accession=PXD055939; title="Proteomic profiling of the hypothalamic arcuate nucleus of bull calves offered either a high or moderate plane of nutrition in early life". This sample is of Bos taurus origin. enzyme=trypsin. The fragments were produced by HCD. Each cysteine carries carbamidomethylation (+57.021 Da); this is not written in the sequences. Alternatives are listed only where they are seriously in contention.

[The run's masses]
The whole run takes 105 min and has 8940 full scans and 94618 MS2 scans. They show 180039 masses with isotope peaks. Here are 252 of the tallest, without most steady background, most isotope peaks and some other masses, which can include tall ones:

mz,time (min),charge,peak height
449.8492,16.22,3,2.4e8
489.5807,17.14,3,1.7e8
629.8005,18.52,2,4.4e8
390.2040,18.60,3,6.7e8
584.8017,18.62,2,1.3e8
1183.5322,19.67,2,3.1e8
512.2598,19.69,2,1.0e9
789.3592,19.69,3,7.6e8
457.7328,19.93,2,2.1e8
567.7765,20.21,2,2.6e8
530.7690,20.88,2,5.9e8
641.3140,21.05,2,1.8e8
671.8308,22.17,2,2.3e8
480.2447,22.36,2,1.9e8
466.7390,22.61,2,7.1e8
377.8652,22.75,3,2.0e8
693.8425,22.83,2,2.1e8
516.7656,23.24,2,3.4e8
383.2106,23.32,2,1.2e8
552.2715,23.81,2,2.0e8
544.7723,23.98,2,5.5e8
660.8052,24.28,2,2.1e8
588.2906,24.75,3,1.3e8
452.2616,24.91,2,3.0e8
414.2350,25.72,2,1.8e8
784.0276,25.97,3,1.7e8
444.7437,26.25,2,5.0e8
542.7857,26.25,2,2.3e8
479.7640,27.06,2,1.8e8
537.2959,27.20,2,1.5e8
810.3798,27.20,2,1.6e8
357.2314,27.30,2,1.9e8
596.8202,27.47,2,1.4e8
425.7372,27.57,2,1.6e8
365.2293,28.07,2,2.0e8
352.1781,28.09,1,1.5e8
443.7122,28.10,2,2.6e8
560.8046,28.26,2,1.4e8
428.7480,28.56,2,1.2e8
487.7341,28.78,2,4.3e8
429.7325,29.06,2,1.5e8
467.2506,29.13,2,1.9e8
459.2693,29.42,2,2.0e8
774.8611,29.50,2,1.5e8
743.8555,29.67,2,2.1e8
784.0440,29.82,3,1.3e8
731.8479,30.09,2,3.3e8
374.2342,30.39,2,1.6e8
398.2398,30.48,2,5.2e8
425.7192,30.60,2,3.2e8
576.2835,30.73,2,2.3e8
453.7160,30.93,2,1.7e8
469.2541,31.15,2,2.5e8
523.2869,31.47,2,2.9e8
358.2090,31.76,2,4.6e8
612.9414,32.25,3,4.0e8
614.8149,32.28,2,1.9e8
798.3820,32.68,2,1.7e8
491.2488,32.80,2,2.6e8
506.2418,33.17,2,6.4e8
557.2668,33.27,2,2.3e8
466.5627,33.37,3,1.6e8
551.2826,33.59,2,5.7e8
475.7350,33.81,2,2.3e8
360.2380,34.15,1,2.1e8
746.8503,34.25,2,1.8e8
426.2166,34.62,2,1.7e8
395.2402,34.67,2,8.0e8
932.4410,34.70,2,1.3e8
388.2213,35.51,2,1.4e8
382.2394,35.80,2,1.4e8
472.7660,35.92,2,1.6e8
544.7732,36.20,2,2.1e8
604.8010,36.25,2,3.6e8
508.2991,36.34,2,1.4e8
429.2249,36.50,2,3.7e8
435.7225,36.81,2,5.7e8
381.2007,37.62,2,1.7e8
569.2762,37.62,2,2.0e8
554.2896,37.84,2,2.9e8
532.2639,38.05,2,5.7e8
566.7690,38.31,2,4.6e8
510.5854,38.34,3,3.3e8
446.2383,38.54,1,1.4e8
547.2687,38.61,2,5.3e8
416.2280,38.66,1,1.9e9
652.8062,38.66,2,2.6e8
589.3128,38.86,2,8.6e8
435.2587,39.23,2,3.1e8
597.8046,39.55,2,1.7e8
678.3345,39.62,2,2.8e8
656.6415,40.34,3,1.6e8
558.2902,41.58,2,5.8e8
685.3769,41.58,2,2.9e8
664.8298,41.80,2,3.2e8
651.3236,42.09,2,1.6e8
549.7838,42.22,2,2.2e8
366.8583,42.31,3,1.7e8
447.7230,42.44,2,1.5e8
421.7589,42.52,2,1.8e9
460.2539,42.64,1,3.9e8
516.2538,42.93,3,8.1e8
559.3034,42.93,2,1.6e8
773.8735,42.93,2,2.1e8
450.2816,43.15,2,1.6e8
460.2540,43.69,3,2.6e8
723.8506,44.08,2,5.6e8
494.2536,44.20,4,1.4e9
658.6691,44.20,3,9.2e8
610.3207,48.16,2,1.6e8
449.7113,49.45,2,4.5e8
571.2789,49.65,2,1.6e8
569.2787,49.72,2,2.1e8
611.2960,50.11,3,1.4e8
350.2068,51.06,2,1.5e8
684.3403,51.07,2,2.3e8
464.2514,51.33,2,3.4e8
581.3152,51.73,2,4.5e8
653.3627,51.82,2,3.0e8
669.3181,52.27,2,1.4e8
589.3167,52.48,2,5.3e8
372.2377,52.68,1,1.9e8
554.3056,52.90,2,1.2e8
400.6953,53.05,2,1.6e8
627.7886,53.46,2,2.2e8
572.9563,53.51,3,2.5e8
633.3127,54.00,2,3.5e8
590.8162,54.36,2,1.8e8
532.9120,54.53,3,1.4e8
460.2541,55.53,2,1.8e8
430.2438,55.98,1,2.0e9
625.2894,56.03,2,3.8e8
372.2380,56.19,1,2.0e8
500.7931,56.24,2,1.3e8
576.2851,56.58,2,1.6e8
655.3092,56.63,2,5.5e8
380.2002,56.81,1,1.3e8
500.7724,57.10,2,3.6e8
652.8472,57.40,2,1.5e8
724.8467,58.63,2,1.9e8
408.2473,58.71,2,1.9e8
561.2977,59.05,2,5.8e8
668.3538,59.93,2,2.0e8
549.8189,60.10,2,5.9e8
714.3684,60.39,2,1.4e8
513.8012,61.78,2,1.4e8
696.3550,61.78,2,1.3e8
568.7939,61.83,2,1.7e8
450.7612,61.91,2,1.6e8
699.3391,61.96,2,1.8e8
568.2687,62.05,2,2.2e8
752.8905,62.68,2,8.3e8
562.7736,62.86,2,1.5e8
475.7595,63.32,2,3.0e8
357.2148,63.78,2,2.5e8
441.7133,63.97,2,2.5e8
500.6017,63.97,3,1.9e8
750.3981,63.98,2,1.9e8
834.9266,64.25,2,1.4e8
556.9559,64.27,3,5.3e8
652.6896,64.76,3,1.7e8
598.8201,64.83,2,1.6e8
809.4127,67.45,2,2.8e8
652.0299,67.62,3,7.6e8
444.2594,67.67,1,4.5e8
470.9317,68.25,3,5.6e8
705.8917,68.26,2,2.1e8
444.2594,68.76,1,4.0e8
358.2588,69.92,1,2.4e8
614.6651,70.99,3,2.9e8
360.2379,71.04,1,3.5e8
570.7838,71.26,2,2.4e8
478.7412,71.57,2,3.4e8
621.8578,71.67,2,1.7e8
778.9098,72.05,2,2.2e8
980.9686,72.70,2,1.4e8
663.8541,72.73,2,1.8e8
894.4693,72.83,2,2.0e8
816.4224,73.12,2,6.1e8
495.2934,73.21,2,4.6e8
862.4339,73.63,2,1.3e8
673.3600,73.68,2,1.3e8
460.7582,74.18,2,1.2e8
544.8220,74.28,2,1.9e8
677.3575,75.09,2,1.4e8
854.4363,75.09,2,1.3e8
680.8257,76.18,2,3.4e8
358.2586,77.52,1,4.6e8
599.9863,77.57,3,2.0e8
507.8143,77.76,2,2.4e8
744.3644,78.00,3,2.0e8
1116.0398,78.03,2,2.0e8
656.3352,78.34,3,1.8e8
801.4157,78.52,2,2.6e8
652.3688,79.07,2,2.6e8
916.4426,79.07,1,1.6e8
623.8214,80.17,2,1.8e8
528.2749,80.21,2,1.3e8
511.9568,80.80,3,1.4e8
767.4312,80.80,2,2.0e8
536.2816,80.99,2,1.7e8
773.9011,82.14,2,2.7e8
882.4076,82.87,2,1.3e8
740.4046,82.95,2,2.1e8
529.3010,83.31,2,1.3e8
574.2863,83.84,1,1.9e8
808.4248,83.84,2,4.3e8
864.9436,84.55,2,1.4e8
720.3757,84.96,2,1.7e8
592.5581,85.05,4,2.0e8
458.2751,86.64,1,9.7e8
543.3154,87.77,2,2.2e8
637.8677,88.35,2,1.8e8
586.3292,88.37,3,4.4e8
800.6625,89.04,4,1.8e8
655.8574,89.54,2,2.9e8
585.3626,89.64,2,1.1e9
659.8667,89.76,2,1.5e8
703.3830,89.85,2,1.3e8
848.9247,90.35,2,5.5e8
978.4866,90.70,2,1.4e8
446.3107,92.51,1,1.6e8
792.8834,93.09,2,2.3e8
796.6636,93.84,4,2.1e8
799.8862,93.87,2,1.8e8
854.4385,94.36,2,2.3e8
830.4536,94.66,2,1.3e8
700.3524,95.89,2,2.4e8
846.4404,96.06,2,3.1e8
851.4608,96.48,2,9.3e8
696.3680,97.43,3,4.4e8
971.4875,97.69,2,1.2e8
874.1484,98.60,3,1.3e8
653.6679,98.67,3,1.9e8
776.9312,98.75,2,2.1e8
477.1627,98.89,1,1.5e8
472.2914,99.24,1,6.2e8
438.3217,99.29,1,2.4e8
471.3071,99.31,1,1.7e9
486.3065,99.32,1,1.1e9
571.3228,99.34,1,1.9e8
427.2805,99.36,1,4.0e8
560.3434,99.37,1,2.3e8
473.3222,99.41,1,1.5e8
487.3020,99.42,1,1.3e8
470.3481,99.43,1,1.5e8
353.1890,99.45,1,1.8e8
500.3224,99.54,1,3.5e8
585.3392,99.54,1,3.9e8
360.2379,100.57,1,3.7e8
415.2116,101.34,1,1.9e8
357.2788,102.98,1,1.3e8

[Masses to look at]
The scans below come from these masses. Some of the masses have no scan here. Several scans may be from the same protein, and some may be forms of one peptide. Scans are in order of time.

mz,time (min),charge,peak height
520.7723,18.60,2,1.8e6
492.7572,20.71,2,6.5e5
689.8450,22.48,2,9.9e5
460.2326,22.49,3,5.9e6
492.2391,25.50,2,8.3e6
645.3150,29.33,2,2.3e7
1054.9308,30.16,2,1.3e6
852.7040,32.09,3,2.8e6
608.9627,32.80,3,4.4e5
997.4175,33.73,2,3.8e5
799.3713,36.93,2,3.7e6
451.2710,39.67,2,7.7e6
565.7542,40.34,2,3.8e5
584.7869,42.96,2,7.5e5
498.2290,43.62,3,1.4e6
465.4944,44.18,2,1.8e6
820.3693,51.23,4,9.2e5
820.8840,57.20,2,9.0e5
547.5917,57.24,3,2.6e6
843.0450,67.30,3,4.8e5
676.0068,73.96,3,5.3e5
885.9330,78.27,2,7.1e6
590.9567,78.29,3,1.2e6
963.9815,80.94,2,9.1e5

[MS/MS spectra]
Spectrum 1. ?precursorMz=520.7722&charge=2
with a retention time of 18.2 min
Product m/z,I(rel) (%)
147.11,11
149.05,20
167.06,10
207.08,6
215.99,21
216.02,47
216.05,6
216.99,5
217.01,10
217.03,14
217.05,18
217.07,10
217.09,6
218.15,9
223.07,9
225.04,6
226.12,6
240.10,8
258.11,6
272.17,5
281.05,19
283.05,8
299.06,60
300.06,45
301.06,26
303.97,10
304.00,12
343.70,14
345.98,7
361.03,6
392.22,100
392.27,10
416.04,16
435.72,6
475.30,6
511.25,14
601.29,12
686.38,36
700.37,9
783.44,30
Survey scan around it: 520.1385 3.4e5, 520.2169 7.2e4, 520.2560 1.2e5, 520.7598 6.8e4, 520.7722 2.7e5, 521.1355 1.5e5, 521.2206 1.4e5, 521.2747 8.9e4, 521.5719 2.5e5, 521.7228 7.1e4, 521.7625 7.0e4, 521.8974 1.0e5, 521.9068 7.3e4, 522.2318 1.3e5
Marked peaks: 147.11 y(1) +K | 218.15 y(2) +A | 686.38 y(7) | 343.70 y(7) 2+ | 783.44 y(8) +P | 392.22 y(8) 2+ | 258.11 b(3) +AGE | 240.10 b(3)-H2O
Rank 1: AGEPPGSQVAK
How sure: strong

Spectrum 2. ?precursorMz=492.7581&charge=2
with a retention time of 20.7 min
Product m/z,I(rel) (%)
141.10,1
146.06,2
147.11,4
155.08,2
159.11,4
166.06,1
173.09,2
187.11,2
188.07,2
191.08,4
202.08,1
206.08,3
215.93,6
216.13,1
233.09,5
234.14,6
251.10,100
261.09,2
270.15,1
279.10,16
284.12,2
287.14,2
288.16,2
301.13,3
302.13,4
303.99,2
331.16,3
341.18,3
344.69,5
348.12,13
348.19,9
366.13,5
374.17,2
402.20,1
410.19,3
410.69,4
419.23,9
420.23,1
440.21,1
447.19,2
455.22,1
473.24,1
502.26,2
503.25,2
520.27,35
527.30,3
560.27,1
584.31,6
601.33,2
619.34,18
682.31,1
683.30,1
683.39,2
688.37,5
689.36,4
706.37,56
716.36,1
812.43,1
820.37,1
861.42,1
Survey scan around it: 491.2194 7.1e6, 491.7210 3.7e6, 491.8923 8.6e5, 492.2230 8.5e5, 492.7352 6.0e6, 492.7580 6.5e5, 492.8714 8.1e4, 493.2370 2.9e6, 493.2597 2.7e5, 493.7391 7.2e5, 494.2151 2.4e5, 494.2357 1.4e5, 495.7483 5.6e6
Marked peaks: 527.30 y(5) | 584.31 y(6) +G | 683.39 y(7) +V | 812.43 y(8) +E | 173.09 b(2) +AT | 302.13 b(3) +E | 155.08 b(2)-H2O | 284.12 b(3)-H2O | 440.21 b(5)-H2O
Rank 1: ATEVGPASPR
How sure: strong
Probably mixed in: DYSVTANSK, charge 2, m/z 492.74; its peaks: 147.11 y(1) | 234.14 y(2) | 279.10 b(2) | 348.19 y(3) | 366.13 b(3) | 520.27 y(5) | 619.34 y(6) | 706.37 y(7)

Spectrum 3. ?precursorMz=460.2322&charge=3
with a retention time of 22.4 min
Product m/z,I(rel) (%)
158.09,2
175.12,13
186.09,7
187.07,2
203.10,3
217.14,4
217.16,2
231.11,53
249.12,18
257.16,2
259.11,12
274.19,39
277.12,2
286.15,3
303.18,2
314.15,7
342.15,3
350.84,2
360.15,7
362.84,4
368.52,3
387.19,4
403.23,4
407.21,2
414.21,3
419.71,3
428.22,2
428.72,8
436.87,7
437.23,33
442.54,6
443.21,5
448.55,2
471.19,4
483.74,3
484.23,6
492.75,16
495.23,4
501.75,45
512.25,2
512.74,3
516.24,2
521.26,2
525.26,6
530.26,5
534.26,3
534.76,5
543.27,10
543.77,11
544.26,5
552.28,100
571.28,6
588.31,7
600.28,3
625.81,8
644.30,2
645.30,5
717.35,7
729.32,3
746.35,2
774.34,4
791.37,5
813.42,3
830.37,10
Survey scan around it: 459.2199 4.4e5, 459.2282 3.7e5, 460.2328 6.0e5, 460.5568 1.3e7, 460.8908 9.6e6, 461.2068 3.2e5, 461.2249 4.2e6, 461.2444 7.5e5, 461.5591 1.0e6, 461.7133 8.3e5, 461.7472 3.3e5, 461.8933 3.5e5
Marked peaks: 175.12 y(1) +R | 303.18 y(3) +GA | 813.42 y(8) | 407.21 y(8) 2+ | 495.23 b(5) | 158.09 y(1)-NH3 | 286.15 y(3)-NH3 | 414.21 y(4)-NH3
Rank 1: HSAAQAPGDLQGAR
How sure: strong

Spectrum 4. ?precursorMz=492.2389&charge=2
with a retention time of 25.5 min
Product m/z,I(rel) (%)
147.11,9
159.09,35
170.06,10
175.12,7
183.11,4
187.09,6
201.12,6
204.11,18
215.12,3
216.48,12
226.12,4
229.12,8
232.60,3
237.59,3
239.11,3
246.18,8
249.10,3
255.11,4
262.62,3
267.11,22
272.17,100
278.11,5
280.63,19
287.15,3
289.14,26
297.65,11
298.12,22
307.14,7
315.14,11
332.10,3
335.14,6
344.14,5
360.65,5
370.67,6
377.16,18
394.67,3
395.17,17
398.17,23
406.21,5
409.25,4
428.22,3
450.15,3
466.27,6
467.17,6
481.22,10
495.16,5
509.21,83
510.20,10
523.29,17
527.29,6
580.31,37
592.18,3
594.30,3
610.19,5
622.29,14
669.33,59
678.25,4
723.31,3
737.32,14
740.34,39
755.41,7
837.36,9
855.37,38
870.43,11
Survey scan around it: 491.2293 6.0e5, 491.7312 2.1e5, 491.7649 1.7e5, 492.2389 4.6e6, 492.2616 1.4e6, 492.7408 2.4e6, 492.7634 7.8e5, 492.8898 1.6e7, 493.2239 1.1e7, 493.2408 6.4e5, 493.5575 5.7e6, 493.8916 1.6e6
Marked peaks: 175.12 y(1) +R | 272.17 y(2) +P | 669.33 y(6) | 315.14 b(2) +WQ | 298.12 b(2)-NH3 | 395.17 b(3)-NH3 | 287.15 a(2) | 398.17 int(PQGD) | 159.09 immonium W
Rank 1: WQPQGDPR
How sure: strong
Probably mixed in: IDDIVSGHK, charge 2, m/z 492.26; its peaks: 147.11 y(1) | 229.12 b(2) | 344.14 b(3) | 428.22 y(4) | 527.29 y(5) | 755.41 y(7) | 870.43 y(8)

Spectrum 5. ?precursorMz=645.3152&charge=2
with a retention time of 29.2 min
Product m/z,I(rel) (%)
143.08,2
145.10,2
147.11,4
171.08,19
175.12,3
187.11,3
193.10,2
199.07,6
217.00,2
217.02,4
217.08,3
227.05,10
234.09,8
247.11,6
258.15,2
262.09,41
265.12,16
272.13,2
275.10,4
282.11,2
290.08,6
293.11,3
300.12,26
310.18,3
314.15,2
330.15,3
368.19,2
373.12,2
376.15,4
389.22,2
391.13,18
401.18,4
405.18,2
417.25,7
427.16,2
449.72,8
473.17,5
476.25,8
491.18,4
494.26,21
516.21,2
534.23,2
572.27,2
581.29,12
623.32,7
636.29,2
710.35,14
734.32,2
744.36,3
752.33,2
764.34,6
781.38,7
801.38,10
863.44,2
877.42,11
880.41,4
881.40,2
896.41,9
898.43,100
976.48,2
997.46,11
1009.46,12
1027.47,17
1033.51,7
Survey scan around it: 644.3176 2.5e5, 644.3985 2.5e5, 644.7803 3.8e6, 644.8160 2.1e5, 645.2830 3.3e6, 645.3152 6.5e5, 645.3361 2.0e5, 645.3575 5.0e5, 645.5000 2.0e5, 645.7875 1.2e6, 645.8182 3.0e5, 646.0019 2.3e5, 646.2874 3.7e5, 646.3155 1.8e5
Marked peaks: 147.11 y(1) +K | 764.34 y(6) | 877.42 y(7) +L | 976.48 y(8) +V | 1033.51 y(9) +G | 581.29 y(10) 2+ +Q | 314.15 b(4) | 258.15 y(2)-H2O | 572.27 y(10)-H2O 2+ | 997.46 b(10)-NH3
Rank 1: AGQGVLTEEEEK
How sure: strong
Probably mixed in: TCEPGYSPSYK, charge 2, m/z 644.78; its peaks: 262.09 b(2) | 310.18 y(2) | 391.13 b(3) | 494.26 y(4) | 744.36 y(6) | 801.38 y(7) | 898.43 y(8) | 1027.47 y(9)

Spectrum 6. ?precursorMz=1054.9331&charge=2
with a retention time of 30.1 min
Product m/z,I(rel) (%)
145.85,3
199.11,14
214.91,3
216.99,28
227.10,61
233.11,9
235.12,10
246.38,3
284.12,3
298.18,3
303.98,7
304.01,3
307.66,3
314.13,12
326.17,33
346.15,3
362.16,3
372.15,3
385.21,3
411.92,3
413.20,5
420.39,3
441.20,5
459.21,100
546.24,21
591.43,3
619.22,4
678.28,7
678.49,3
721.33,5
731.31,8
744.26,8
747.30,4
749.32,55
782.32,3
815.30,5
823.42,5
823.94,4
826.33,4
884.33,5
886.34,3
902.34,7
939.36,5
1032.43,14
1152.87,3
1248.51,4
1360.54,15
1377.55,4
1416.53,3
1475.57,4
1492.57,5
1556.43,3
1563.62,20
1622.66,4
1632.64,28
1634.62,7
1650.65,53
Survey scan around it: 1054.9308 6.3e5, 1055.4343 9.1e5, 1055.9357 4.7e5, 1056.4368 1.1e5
Marked peaks: 233.11 y(2) +VD | 362.16 y(3) +E | 459.21 y(4) +P | 546.24 y(5) +S | 1360.54 y(13) | 235.12 b(2) +HP | 678.28 b(6) | 749.32 b(7) +A | 1032.43 b(10) +PGE | 1248.51 b(12) +SE | 1377.55 b(13) +E | 1492.57 b(14) +D | 1563.62 b(15) +A | 782.32 b(15) 2+ | 1650.65 b(16) +S | 441.20 y(4)-H2O | 731.31 b(7)-H2O | 1475.57 b(14)-NH3 | 1632.64 b(16)-H2O | 721.33 a(7) | 1622.66 a(16) | 199.11 int(PE-CO) | 227.10 int(PE) | 314.13 int(SPE) | 326.17 int(PEV)
Rank 1: HPEGQEAPGESEEDASPEVD
How sure: very strong

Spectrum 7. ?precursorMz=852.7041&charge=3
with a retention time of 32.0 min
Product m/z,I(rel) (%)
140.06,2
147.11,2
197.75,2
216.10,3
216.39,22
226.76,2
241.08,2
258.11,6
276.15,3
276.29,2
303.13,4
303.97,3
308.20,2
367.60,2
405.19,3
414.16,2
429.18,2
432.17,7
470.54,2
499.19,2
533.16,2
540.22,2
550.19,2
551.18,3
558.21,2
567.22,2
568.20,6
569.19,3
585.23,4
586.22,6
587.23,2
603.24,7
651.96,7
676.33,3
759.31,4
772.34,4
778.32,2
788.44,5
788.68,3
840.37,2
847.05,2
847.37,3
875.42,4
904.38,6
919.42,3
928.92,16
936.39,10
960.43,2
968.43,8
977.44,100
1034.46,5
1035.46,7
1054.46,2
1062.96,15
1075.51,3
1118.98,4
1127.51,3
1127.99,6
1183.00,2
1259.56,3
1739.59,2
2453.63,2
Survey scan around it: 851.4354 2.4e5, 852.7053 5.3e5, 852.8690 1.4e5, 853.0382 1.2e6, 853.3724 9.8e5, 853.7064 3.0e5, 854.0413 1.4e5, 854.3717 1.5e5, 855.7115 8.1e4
Marked peaks: 147.11 y(1) +K | 276.15 y(2) +E | 405.19 y(3) +E | 778.32 y(7) | 936.39 y(9) +GT | 1035.46 y(10) +V | 1259.56 y(12) +SH | 759.31 y(14) 2+ +EE | 928.92 y(17) 2+ +PLE | 977.44 y(18) 2+ +P | 1034.46 y(19) 2+ +N | 1062.96 y(20) 2+ +G | 1127.51 y(21) 2+ +E | 303.13 b(3) +SSQ | 432.17 b(4) +E | 603.24 b(6) +GN | 968.43 y(18)-H2O 2+ | 1054.46 y(20)-NH3 2+ | 1118.98 y(21)-NH3 2+ | 1183.00 y(22)-NH3 2+ | 414.16 b(4)-H2O | 585.23 b(6)-H2O | 586.22 b(6)-NH3 | 216.10 int(SQ) | 258.11 int(QE) | 308.20 int(PPL)
Rank 1: SSQEGNPPLEEESHVGTGNSDEEK
How sure: very strong

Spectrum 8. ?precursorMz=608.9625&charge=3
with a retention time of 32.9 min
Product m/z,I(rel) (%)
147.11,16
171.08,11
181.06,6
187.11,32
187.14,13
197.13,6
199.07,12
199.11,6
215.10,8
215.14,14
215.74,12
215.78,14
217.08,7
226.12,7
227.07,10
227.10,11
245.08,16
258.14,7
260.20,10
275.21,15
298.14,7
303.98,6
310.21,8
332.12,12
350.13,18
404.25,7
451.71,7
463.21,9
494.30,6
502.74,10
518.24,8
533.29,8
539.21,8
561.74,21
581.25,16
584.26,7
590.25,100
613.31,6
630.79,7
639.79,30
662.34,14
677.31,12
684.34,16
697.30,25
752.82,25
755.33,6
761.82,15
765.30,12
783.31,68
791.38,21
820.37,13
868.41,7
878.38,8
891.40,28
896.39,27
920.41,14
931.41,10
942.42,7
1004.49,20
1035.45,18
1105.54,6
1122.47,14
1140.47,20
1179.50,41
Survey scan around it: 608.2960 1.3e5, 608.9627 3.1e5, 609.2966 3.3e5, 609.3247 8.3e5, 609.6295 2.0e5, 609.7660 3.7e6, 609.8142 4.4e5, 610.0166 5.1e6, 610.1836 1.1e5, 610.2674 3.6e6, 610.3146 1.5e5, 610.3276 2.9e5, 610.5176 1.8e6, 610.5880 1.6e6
Marked peaks: 147.11 y(1) +K | 677.31 y(6) | 613.31 b(7) | 684.34 b(8) +A | 258.14 y(2)-H2O | 868.41 y(17)-H2O 2+
Rank 1: ARGGEAAAYSTLGQTDEK
How sure: strong
Probably mixed in: ESDDKPEIEDVGSDEEEEEKK, charge 4, m/z 609.77; its peaks: 217.08 b(2) | 275.21 y(2) | 404.25 y(3) | 533.29 y(4) | 662.34 y(5) | 791.38 y(6) | 920.41 y(7) | 1035.45 y(8) | 1179.50 y(10)

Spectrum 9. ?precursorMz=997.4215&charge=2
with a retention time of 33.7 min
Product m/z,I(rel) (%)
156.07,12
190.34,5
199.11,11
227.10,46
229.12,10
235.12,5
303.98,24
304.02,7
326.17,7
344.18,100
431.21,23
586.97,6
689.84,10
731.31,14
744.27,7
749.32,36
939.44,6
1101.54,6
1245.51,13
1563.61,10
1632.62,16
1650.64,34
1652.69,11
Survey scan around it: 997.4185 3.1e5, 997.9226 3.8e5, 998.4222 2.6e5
Relative to scan 6, this peptide measures about 115.02 Da lighter. Recurring here: scan 6's b(2), b(7), b(15) and b(16). Shifted by that mass: scan 6's y(4) to 344.18 (y(3) here), y(5) to 431.21 (y(4) here), y(13) to 1245.51 (y(12) here).
Marked peaks: 344.18 y(3) +PEV | 431.21 y(4) +S | 1245.51 y(12) | 235.12 b(2) +HP | 749.32 b(7) | 1563.61 b(15) | 1650.64 b(16) +S | 229.12 y(2)-H2O | 326.17 y(3)-H2O | 731.31 b(7)-H2O | 199.11 int(PE-CO) | 227.10 int(PE)
Rank 1: HPEGQEAPGESEEDASPEV
How sure: weak

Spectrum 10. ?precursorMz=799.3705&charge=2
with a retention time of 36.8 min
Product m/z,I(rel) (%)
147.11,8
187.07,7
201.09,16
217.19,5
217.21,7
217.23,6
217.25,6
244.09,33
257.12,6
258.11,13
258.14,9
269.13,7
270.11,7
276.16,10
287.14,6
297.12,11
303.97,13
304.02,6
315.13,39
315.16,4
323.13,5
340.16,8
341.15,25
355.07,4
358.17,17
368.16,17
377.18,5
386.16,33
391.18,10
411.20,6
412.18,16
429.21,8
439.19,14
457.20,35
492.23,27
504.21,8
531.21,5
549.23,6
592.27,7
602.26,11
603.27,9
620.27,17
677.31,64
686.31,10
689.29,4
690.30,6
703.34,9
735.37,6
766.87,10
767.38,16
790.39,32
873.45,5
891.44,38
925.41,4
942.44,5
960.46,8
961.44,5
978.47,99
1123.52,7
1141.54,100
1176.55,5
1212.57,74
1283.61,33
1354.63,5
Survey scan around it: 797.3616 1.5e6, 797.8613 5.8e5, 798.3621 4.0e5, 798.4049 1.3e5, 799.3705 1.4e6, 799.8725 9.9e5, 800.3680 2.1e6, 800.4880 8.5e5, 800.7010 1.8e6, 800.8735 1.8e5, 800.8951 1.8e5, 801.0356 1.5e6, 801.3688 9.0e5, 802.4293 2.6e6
Against scan 8, the neutral mass is about 227.14 Da lighter. Shared peaks include that scan's y(1) and y(6). Shifted by that mass: scan 8's b(7) to 386.16 (b(5) here), b(8) to 457.20 (b(6) here).
Marked peaks: 147.11 y(1) +K | 276.16 y(2) +E | 391.18 y(3) +D | 492.23 y(4) +T | 677.31 y(6) +GQ | 790.39 y(7) +L | 891.44 y(8) +T | 978.47 y(9) +S | 1141.54 y(10) +Y | 1212.57 y(11) +A | 1283.61 y(12) +A | 244.09 b(3) +GGE | 315.13 b(4) +A | 386.16 b(5) +A | 457.20 b(6) +A | 620.27 b(7) +Y | 258.14 y(2)-H2O | 961.44 y(9)-NH3 | 297.12 b(4)-H2O | 368.16 b(5)-H2O | 439.19 b(6)-H2O | 602.26 b(7)-H2O | 689.29 b(8)-H2O | 287.14 a(4) | 358.17 a(5) | 429.21 a(6) | 592.27 a(7) | 187.07 int(GE) | 201.09 int(EA) | 258.11 int(GEA) | 377.18 int(AAAY)
Rank 1: GGEAAAYSTLGQTDEK
How sure: very strong

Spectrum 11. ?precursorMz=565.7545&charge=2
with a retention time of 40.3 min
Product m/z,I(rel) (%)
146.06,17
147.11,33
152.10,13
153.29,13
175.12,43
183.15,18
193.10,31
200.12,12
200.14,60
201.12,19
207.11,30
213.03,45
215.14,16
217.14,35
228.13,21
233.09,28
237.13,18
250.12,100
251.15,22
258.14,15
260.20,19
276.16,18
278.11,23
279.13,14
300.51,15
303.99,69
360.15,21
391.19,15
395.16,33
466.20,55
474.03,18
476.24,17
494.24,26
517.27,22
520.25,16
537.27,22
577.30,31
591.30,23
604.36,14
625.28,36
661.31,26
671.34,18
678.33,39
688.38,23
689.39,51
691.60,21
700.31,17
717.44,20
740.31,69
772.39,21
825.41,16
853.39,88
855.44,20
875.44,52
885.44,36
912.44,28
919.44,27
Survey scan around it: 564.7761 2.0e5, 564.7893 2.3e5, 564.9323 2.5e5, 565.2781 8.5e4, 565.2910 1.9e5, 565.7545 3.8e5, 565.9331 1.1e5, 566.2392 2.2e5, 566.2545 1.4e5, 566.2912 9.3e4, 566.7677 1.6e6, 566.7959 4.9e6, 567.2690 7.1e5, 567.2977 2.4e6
Marked peaks: 147.11 y(1) +K | 276.16 y(2) +E | 625.28 y(5) +YGE | 740.31 y(6) +D | 853.39 y(7) +L | 278.11 b(2) +NY | 391.19 b(3) +L | 258.14 y(2)-H2O | 250.12 a(2)
Rank 1: NYLDYGEEK
How sure: very strong

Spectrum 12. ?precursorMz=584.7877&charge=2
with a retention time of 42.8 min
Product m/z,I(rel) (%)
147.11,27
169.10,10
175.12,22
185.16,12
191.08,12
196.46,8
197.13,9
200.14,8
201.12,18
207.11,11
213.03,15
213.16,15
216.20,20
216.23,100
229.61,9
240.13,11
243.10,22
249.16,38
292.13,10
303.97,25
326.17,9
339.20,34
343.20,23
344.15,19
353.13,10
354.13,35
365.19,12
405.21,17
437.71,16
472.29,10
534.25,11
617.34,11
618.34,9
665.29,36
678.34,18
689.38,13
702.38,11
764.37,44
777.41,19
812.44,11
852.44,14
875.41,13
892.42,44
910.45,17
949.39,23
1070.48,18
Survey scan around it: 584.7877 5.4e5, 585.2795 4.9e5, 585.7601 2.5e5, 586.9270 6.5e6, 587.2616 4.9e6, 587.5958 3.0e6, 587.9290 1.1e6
Marked peaks: 175.12 y(1) +R | 534.25 y(4) +ETE | 665.29 y(5) +M | 892.42 y(7) +QV | 405.21 b(3) +LYQ | 764.37 b(6) +VME | 875.41 y(7)-NH3 | 437.71 y(7)-H2O 2+ | 249.16 a(2)
Rank 1: LYQVMETER
How sure: very strong

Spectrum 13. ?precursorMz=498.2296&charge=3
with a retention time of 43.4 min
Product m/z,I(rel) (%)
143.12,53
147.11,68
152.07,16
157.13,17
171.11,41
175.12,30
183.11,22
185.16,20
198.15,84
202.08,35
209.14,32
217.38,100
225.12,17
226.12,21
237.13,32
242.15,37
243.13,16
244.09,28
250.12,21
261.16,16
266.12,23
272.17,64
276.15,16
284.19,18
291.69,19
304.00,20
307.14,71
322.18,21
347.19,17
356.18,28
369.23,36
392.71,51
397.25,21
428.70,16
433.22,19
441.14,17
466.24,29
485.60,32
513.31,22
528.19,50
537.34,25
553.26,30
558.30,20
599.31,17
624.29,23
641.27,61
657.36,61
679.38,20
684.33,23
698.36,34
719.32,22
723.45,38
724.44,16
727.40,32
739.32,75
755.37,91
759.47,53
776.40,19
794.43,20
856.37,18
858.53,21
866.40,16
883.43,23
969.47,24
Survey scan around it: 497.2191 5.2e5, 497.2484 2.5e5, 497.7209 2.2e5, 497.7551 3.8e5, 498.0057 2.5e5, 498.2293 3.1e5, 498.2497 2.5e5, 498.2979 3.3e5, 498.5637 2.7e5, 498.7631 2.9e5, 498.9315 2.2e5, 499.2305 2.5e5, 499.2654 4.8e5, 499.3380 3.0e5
Marked peaks: 147.11 y(1) +K | 261.16 y(2) +N | 553.26 y(4) +YE | 624.29 y(5) +A | 739.32 y(6) +D | 528.19 b(4) | 641.27 b(5) +I
Rank 1: DM[Oxidation]HQILDAYENK
How sure: very strong

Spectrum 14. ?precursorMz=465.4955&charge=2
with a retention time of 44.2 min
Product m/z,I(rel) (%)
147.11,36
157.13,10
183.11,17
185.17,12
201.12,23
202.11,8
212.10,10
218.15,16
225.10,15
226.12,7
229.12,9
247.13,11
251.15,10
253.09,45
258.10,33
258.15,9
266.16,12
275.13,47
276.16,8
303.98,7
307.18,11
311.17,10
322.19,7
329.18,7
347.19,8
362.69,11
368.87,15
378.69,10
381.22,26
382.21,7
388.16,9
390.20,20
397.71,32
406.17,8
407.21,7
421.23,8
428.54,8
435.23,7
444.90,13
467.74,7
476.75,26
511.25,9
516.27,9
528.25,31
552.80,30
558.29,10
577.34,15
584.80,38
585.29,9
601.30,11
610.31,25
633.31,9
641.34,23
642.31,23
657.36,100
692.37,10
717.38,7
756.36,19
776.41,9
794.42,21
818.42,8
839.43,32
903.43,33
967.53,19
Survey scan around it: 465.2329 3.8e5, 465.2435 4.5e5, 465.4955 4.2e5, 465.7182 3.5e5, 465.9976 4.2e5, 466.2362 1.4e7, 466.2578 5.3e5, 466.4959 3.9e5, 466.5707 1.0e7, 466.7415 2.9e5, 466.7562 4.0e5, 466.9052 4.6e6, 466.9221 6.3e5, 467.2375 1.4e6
Marked peaks: none
Rank 1: no reliable match

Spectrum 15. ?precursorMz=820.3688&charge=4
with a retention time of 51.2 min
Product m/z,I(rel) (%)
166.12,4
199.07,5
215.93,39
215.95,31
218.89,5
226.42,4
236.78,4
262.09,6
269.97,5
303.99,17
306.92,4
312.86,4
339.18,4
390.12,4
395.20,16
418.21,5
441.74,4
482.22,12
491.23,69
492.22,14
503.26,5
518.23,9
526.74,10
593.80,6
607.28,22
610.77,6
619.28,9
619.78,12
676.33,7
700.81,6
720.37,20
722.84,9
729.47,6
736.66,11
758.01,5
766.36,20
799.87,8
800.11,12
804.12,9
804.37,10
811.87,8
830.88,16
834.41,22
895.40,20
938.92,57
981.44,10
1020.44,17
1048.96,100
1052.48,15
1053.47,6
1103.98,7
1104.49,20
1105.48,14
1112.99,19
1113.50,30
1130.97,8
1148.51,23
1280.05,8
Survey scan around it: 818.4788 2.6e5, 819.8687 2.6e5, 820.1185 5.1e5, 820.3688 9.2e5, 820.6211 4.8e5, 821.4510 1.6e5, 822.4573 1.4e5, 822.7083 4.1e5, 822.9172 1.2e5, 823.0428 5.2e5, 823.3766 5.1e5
Marked peaks: 676.33 y(6) | 593.80 y(11) 2+ | 722.84 y(13) 2+ +EE | 766.36 y(14) 2+ +S | 830.88 y(15) 2+ +E | 895.40 y(16) 2+ +E | 938.92 y(17) 2+ +S | 1020.44 y(18) 2+ +Y | 1048.96 y(19) 2+ +G | 1112.99 y(20) 2+ +Q | 1148.51 y(21) 2+ +A | 395.20 b(4) | 607.28 b(6) +PD | 720.37 b(7) +L | 834.41 b(8) +N | 981.44 b(9) +M[Oxidation] | 491.23 b(9) 2+ | 1052.48 b(10) +A | 526.74 b(10) 2+ | 619.28 b(12) 2+ +QG | 700.81 b(13) 2+ +Y | 1103.98 y(20)-H2O 2+ | 1104.49 y(20)-NH3 2+ | 482.22 b(9)-H2O 2+ | 518.23 b(10)-NH3 2+ | 610.77 b(12)-NH3 2+ | 262.09 int(NM[Oxidation]) | 619.78 b(12) 2+ iso1 | 1113.50 y(20) 2+ iso1
Rank 1: HGLSPDLNM[Oxidation]AQGYSEESEEERGPAPGPSYR with an M+2 precursor
How sure: very strong

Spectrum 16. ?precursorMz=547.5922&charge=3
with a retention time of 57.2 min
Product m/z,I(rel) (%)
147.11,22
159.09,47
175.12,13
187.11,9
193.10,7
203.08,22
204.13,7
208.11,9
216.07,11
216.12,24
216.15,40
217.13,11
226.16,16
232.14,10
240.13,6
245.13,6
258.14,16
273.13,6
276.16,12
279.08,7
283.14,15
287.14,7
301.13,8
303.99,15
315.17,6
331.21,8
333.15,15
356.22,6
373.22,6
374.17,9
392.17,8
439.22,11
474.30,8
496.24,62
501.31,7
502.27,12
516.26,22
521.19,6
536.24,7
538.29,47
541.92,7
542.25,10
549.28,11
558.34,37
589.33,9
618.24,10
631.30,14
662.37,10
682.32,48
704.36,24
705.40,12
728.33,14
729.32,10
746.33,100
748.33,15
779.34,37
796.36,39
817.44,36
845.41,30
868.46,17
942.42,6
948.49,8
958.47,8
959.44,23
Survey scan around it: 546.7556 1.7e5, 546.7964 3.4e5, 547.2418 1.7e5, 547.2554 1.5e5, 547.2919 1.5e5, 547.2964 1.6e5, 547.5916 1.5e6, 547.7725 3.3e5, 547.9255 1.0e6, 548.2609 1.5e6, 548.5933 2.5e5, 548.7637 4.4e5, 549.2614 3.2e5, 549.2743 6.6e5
Marked peaks: 147.11 y(1) +K | 276.16 y(2) +E | 439.22 y(3) +Y | 496.24 y(4) +G | 682.32 y(5) +W | 796.36 y(6) +N | 226.16 b(2) +KP | 373.22 b(3) +F | 502.27 b(4) +E | 631.30 b(5) +E | 746.33 b(6) +D | 845.41 b(7) +V | 959.44 b(8) +N | 258.14 y(2)-H2O | 333.15 y(5)-NH3 2+ | 779.34 y(6)-NH3 | 748.33 y(12)-NH3 2+ | 728.33 b(6)-H2O | 729.32 b(6)-NH3 | 942.42 b(8)-NH3 | 541.92 prec-NH3 3+ | 217.13 int(PF-CO) | 245.13 int(PF) | 273.13 int(NW-CO) | 301.13 int(NW) | 374.17 int(PFE) | 618.24 int(PFEED) | 159.09 immonium W | 542.25 prec-NH3 3+ iso1
Rank 1: KPFEEDVNWGYEK
How sure: very strong
Probably mixed in: M[Oxidation]MLDDIVSR, charge 2, m/z 548.26; its peaks: 175.12 y(1) | 279.08 b(2) | 392.17 b(3) | 474.30 y(4) | 589.33 y(5) | 704.36 y(6) | 817.44 y(7)

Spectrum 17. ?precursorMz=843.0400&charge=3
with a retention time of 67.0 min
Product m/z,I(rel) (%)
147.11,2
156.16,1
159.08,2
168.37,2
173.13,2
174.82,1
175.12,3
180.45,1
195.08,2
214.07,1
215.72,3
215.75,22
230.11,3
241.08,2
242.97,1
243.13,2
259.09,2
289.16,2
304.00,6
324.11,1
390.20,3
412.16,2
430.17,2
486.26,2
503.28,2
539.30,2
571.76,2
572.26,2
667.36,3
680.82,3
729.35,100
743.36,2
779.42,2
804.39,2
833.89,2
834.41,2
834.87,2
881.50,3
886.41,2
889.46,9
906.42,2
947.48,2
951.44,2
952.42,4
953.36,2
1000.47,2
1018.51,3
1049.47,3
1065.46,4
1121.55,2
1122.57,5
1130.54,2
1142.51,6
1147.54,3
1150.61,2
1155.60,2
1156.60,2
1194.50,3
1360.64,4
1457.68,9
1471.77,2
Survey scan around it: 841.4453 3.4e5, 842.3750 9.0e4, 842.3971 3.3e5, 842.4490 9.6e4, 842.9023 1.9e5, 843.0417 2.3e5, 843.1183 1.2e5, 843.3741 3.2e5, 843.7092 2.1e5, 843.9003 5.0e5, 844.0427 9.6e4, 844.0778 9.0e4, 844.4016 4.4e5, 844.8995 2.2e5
Marked peaks: 147.11 y(1) +K | 390.20 y(3) +NE | 503.28 y(4) +L | 889.46 y(8) | 1018.51 y(9) +E | 1147.54 y(10) +E | 1142.51 y(20) 2+ | 1065.46 b(9) | 1194.50 b(10) +E | 486.26 y(4)-NH3 | 1130.54 y(10)-NH3
Rank 1: KDPM[Oxidation]DDSFLEGEEEN[Deamidated]GLTLNEK
How sure: moderate
Close rivals: KDP[Oxidation]MDDSFLEGEEEN[Deamidated]GLTLNEK, very weak
The fragments leave the site open.

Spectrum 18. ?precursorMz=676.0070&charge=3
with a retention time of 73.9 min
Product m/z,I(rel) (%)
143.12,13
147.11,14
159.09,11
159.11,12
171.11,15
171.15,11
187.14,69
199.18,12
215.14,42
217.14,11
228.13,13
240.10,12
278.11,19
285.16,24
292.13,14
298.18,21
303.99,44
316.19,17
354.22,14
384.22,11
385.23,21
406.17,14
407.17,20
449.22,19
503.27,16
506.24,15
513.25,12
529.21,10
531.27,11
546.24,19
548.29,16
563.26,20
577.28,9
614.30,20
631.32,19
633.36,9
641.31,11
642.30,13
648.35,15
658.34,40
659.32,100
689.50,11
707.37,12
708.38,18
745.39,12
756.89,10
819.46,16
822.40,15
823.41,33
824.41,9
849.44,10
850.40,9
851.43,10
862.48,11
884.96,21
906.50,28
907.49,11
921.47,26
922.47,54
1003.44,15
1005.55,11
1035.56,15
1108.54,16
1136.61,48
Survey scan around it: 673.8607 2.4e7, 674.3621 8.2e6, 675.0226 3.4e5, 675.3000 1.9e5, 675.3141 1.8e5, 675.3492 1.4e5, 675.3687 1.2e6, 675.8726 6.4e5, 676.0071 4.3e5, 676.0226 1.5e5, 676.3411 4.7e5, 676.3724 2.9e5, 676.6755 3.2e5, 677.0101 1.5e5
Marked peaks: none
Rank 1: no confident match

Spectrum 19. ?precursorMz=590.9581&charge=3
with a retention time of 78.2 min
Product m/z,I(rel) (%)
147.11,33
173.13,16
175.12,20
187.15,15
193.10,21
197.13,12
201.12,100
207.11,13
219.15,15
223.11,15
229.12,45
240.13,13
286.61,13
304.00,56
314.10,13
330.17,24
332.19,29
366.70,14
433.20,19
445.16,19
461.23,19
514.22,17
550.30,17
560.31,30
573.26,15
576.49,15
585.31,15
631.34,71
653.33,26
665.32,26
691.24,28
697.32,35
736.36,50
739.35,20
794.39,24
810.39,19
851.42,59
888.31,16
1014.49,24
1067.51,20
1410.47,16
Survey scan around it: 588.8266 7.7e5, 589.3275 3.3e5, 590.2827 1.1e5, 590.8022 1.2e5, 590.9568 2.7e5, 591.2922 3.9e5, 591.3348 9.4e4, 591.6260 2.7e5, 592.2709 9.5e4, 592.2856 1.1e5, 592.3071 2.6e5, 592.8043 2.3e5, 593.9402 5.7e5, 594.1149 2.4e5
Marked peaks: 147.11 y(1) +K | 332.19 y(3) +NA | 461.23 y(4) +E | 560.31 y(5) +V | 631.34 y(6) +A | 794.39 y(7) +Y | 851.42 y(8) +G | 1014.49 y(9) +Y | 229.12 b(2) +DL | 330.17 b(3) +T | 1067.51 y(10)-H2O | 739.35 b(7)-H2O | 201.12 a(2)
Rank 1: DLTLDQAYGYAVENAK
How sure: very strong

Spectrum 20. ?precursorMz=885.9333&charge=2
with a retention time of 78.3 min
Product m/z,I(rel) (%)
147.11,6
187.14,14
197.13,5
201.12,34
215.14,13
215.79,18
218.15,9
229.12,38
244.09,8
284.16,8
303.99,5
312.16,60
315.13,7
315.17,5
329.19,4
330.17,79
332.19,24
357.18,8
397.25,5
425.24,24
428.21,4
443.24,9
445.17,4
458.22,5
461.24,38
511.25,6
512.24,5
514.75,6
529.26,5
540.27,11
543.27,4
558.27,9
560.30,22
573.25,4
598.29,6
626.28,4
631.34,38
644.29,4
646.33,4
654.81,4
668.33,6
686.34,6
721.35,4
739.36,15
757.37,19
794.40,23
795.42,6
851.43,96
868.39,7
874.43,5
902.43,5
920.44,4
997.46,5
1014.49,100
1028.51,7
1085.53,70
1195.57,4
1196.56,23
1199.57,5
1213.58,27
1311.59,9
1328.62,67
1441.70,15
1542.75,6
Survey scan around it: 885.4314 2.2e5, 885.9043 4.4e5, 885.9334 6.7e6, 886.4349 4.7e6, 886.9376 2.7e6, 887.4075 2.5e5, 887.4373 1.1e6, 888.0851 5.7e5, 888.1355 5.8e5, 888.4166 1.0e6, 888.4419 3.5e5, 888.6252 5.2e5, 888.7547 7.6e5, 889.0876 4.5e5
The same neutral mass as scan 19, in a different charge state and at about the same time. The peaks in common include that scan's y(1), y(3), y(4), y(5), y(6), y(7), y(8) and y(9).
Marked peaks: 147.11 y(1) +K | 218.15 y(2) +A | 332.19 y(3) +N | 461.24 y(4) +E | 560.30 y(5) +V | 631.34 y(6) +A | 794.40 y(7) +Y | 851.43 y(8) +G | 1014.49 y(9) +Y | 1085.53 y(10) +A | 543.27 y(10) 2+ | 1213.58 y(11) +Q | 1328.62 y(12) +D | 1441.70 y(13) +L | 721.35 y(13) 2+ | 1542.75 y(14) +T | 229.12 b(2) +DL | 330.17 b(3) +T | 558.27 b(5) +LD | 686.34 b(6) +Q | 757.37 b(7) +A | 920.44 b(8) +Y | 315.17 y(3)-NH3 | 997.46 y(9)-NH3 | 1195.57 y(11)-H2O | 1196.56 y(11)-NH3 | 598.29 y(11)-H2O 2+ | 1311.59 y(12)-NH3 | 312.16 b(3)-H2O | 425.24 b(4)-H2O | 540.27 b(5)-H2O | 668.33 b(6)-H2O | 739.36 b(7)-H2O | 902.43 b(8)-H2O | 201.12 a(2) | 187.14 int(LT-CO) | 197.13 int(LT-H2O) | 215.14 int(LT) | 244.09 int(DQ) | 315.13 int(DQA) | 357.18 int(LDQ) | 428.21 int(LDQA) | 458.22 int(TLDQ)
Rank 1: DLTLDQAYGYAVENAK
How sure: very strong

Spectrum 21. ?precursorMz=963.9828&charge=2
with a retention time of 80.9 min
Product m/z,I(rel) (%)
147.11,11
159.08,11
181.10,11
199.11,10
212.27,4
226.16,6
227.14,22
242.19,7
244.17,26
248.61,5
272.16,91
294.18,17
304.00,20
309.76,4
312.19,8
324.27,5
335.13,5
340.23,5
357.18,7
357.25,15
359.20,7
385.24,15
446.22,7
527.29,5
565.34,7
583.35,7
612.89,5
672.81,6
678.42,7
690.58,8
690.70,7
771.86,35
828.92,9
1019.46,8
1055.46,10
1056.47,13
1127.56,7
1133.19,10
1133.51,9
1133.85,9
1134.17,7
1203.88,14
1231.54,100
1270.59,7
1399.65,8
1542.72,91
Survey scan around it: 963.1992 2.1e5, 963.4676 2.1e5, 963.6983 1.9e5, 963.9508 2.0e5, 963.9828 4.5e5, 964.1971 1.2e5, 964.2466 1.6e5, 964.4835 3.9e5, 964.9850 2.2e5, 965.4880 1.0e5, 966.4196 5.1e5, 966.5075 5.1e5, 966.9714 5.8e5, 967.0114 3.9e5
Marked peaks: 147.11 y(1) +K | 359.20 y(3) +PD | 446.22 y(4) +S | 1019.46 y(9) | 1231.54 y(11) +PD | 672.81 y(12) 2+ +I | 1542.72 y(14) +PT | 771.86 y(14) 2+ | 159.08 b(2) +SA | 272.16 b(3) +L | 385.24 b(4) +L | 583.35 b(6) +PT | 565.34 b(6)-H2O | 678.42 b(7)-H2O | 244.17 a(3) | 357.25 a(4) | 181.10 int(PT-H2O) | 199.11 int(PT) | 294.18 int(LPT-H2O) | 312.19 int(LPT)
Rank 1: SALLPTIPDTEDDISPDK
How sure: strong
Close rivals: SALLPTIPDTEDDISDPK, very weak
The peaks leave doubt about the order of one residue pair.

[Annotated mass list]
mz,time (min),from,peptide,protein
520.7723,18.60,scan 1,AGEPPGSQVAK,CHGB
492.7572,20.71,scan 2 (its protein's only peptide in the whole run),ATEVGPASPR,SGPP1 (rests on one peptide)
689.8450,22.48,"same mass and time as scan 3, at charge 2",HSAAQAPGDLQGAR,CHGB
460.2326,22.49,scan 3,HSAAQAPGDLQGAR,CHGB
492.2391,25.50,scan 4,WQPQGDPR,CHGB
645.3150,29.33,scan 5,AGQGVLTEEEEK,CHGB
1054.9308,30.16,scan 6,HPEGQEAPGESEEDASPEVD,CHGB
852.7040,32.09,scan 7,SSQEGNPPLEEESHVGTGNSDEEK,CHGB
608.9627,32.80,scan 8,ARGGEAAAYSTLGQTDEK,CHGB
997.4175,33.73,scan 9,HPEGQEAPGESEEDASPEV (uncertain),"CHGB, if the peptide is right"
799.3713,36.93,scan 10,GGEAAAYSTLGQTDEK,CHGB
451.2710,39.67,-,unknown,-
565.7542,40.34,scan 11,NYLDYGEEK,CHGB
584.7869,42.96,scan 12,LYQVMETER,SIK3
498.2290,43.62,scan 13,DM[Oxidation]HQILDAYENK,WARS1
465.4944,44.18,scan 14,unknown,-
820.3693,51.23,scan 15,HGLSPDLNM[Oxidation]AQGYSEESEEERGPAPGPSYR with an M+2 precursor,CHGB
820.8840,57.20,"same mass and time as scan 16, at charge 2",KPFEEDVNWGYEK,CHGB
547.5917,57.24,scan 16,KPFEEDVNWGYEK,CHGB
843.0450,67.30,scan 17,KDPM[Oxidation]DDSFLEGEEEN[Deamidated]GLTLNEK (site uncertain),CHGB
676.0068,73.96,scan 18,unknown,-
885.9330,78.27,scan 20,DLTLDQAYGYAVENAK,WARS1
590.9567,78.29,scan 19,DLTLDQAYGYAVENAK,WARS1
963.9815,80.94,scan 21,SALLPTIPDTEDDISPDK,CRBN

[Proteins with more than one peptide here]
- Scans 1, 3, 4, 5, 6, 7, 8, 10, 11, 15, 16 and 17: 12 peptides of Secretogranin-1 (CHGB, P23389). These scans cover residues 127-137, 239-258, 276-299, 322-335, 362-409, 437-445, 454-461, 508-529, 543-555 and 610-621 of its 646 residues. Scan 9 may belong here too.
- Scans 13, 19 and 20: 2 peptides of Tryptophan--tRNA ligase, cytoplasmic (WARS1, P17248). These scans cover residues 147-158 and 210-225 of its 476 residues.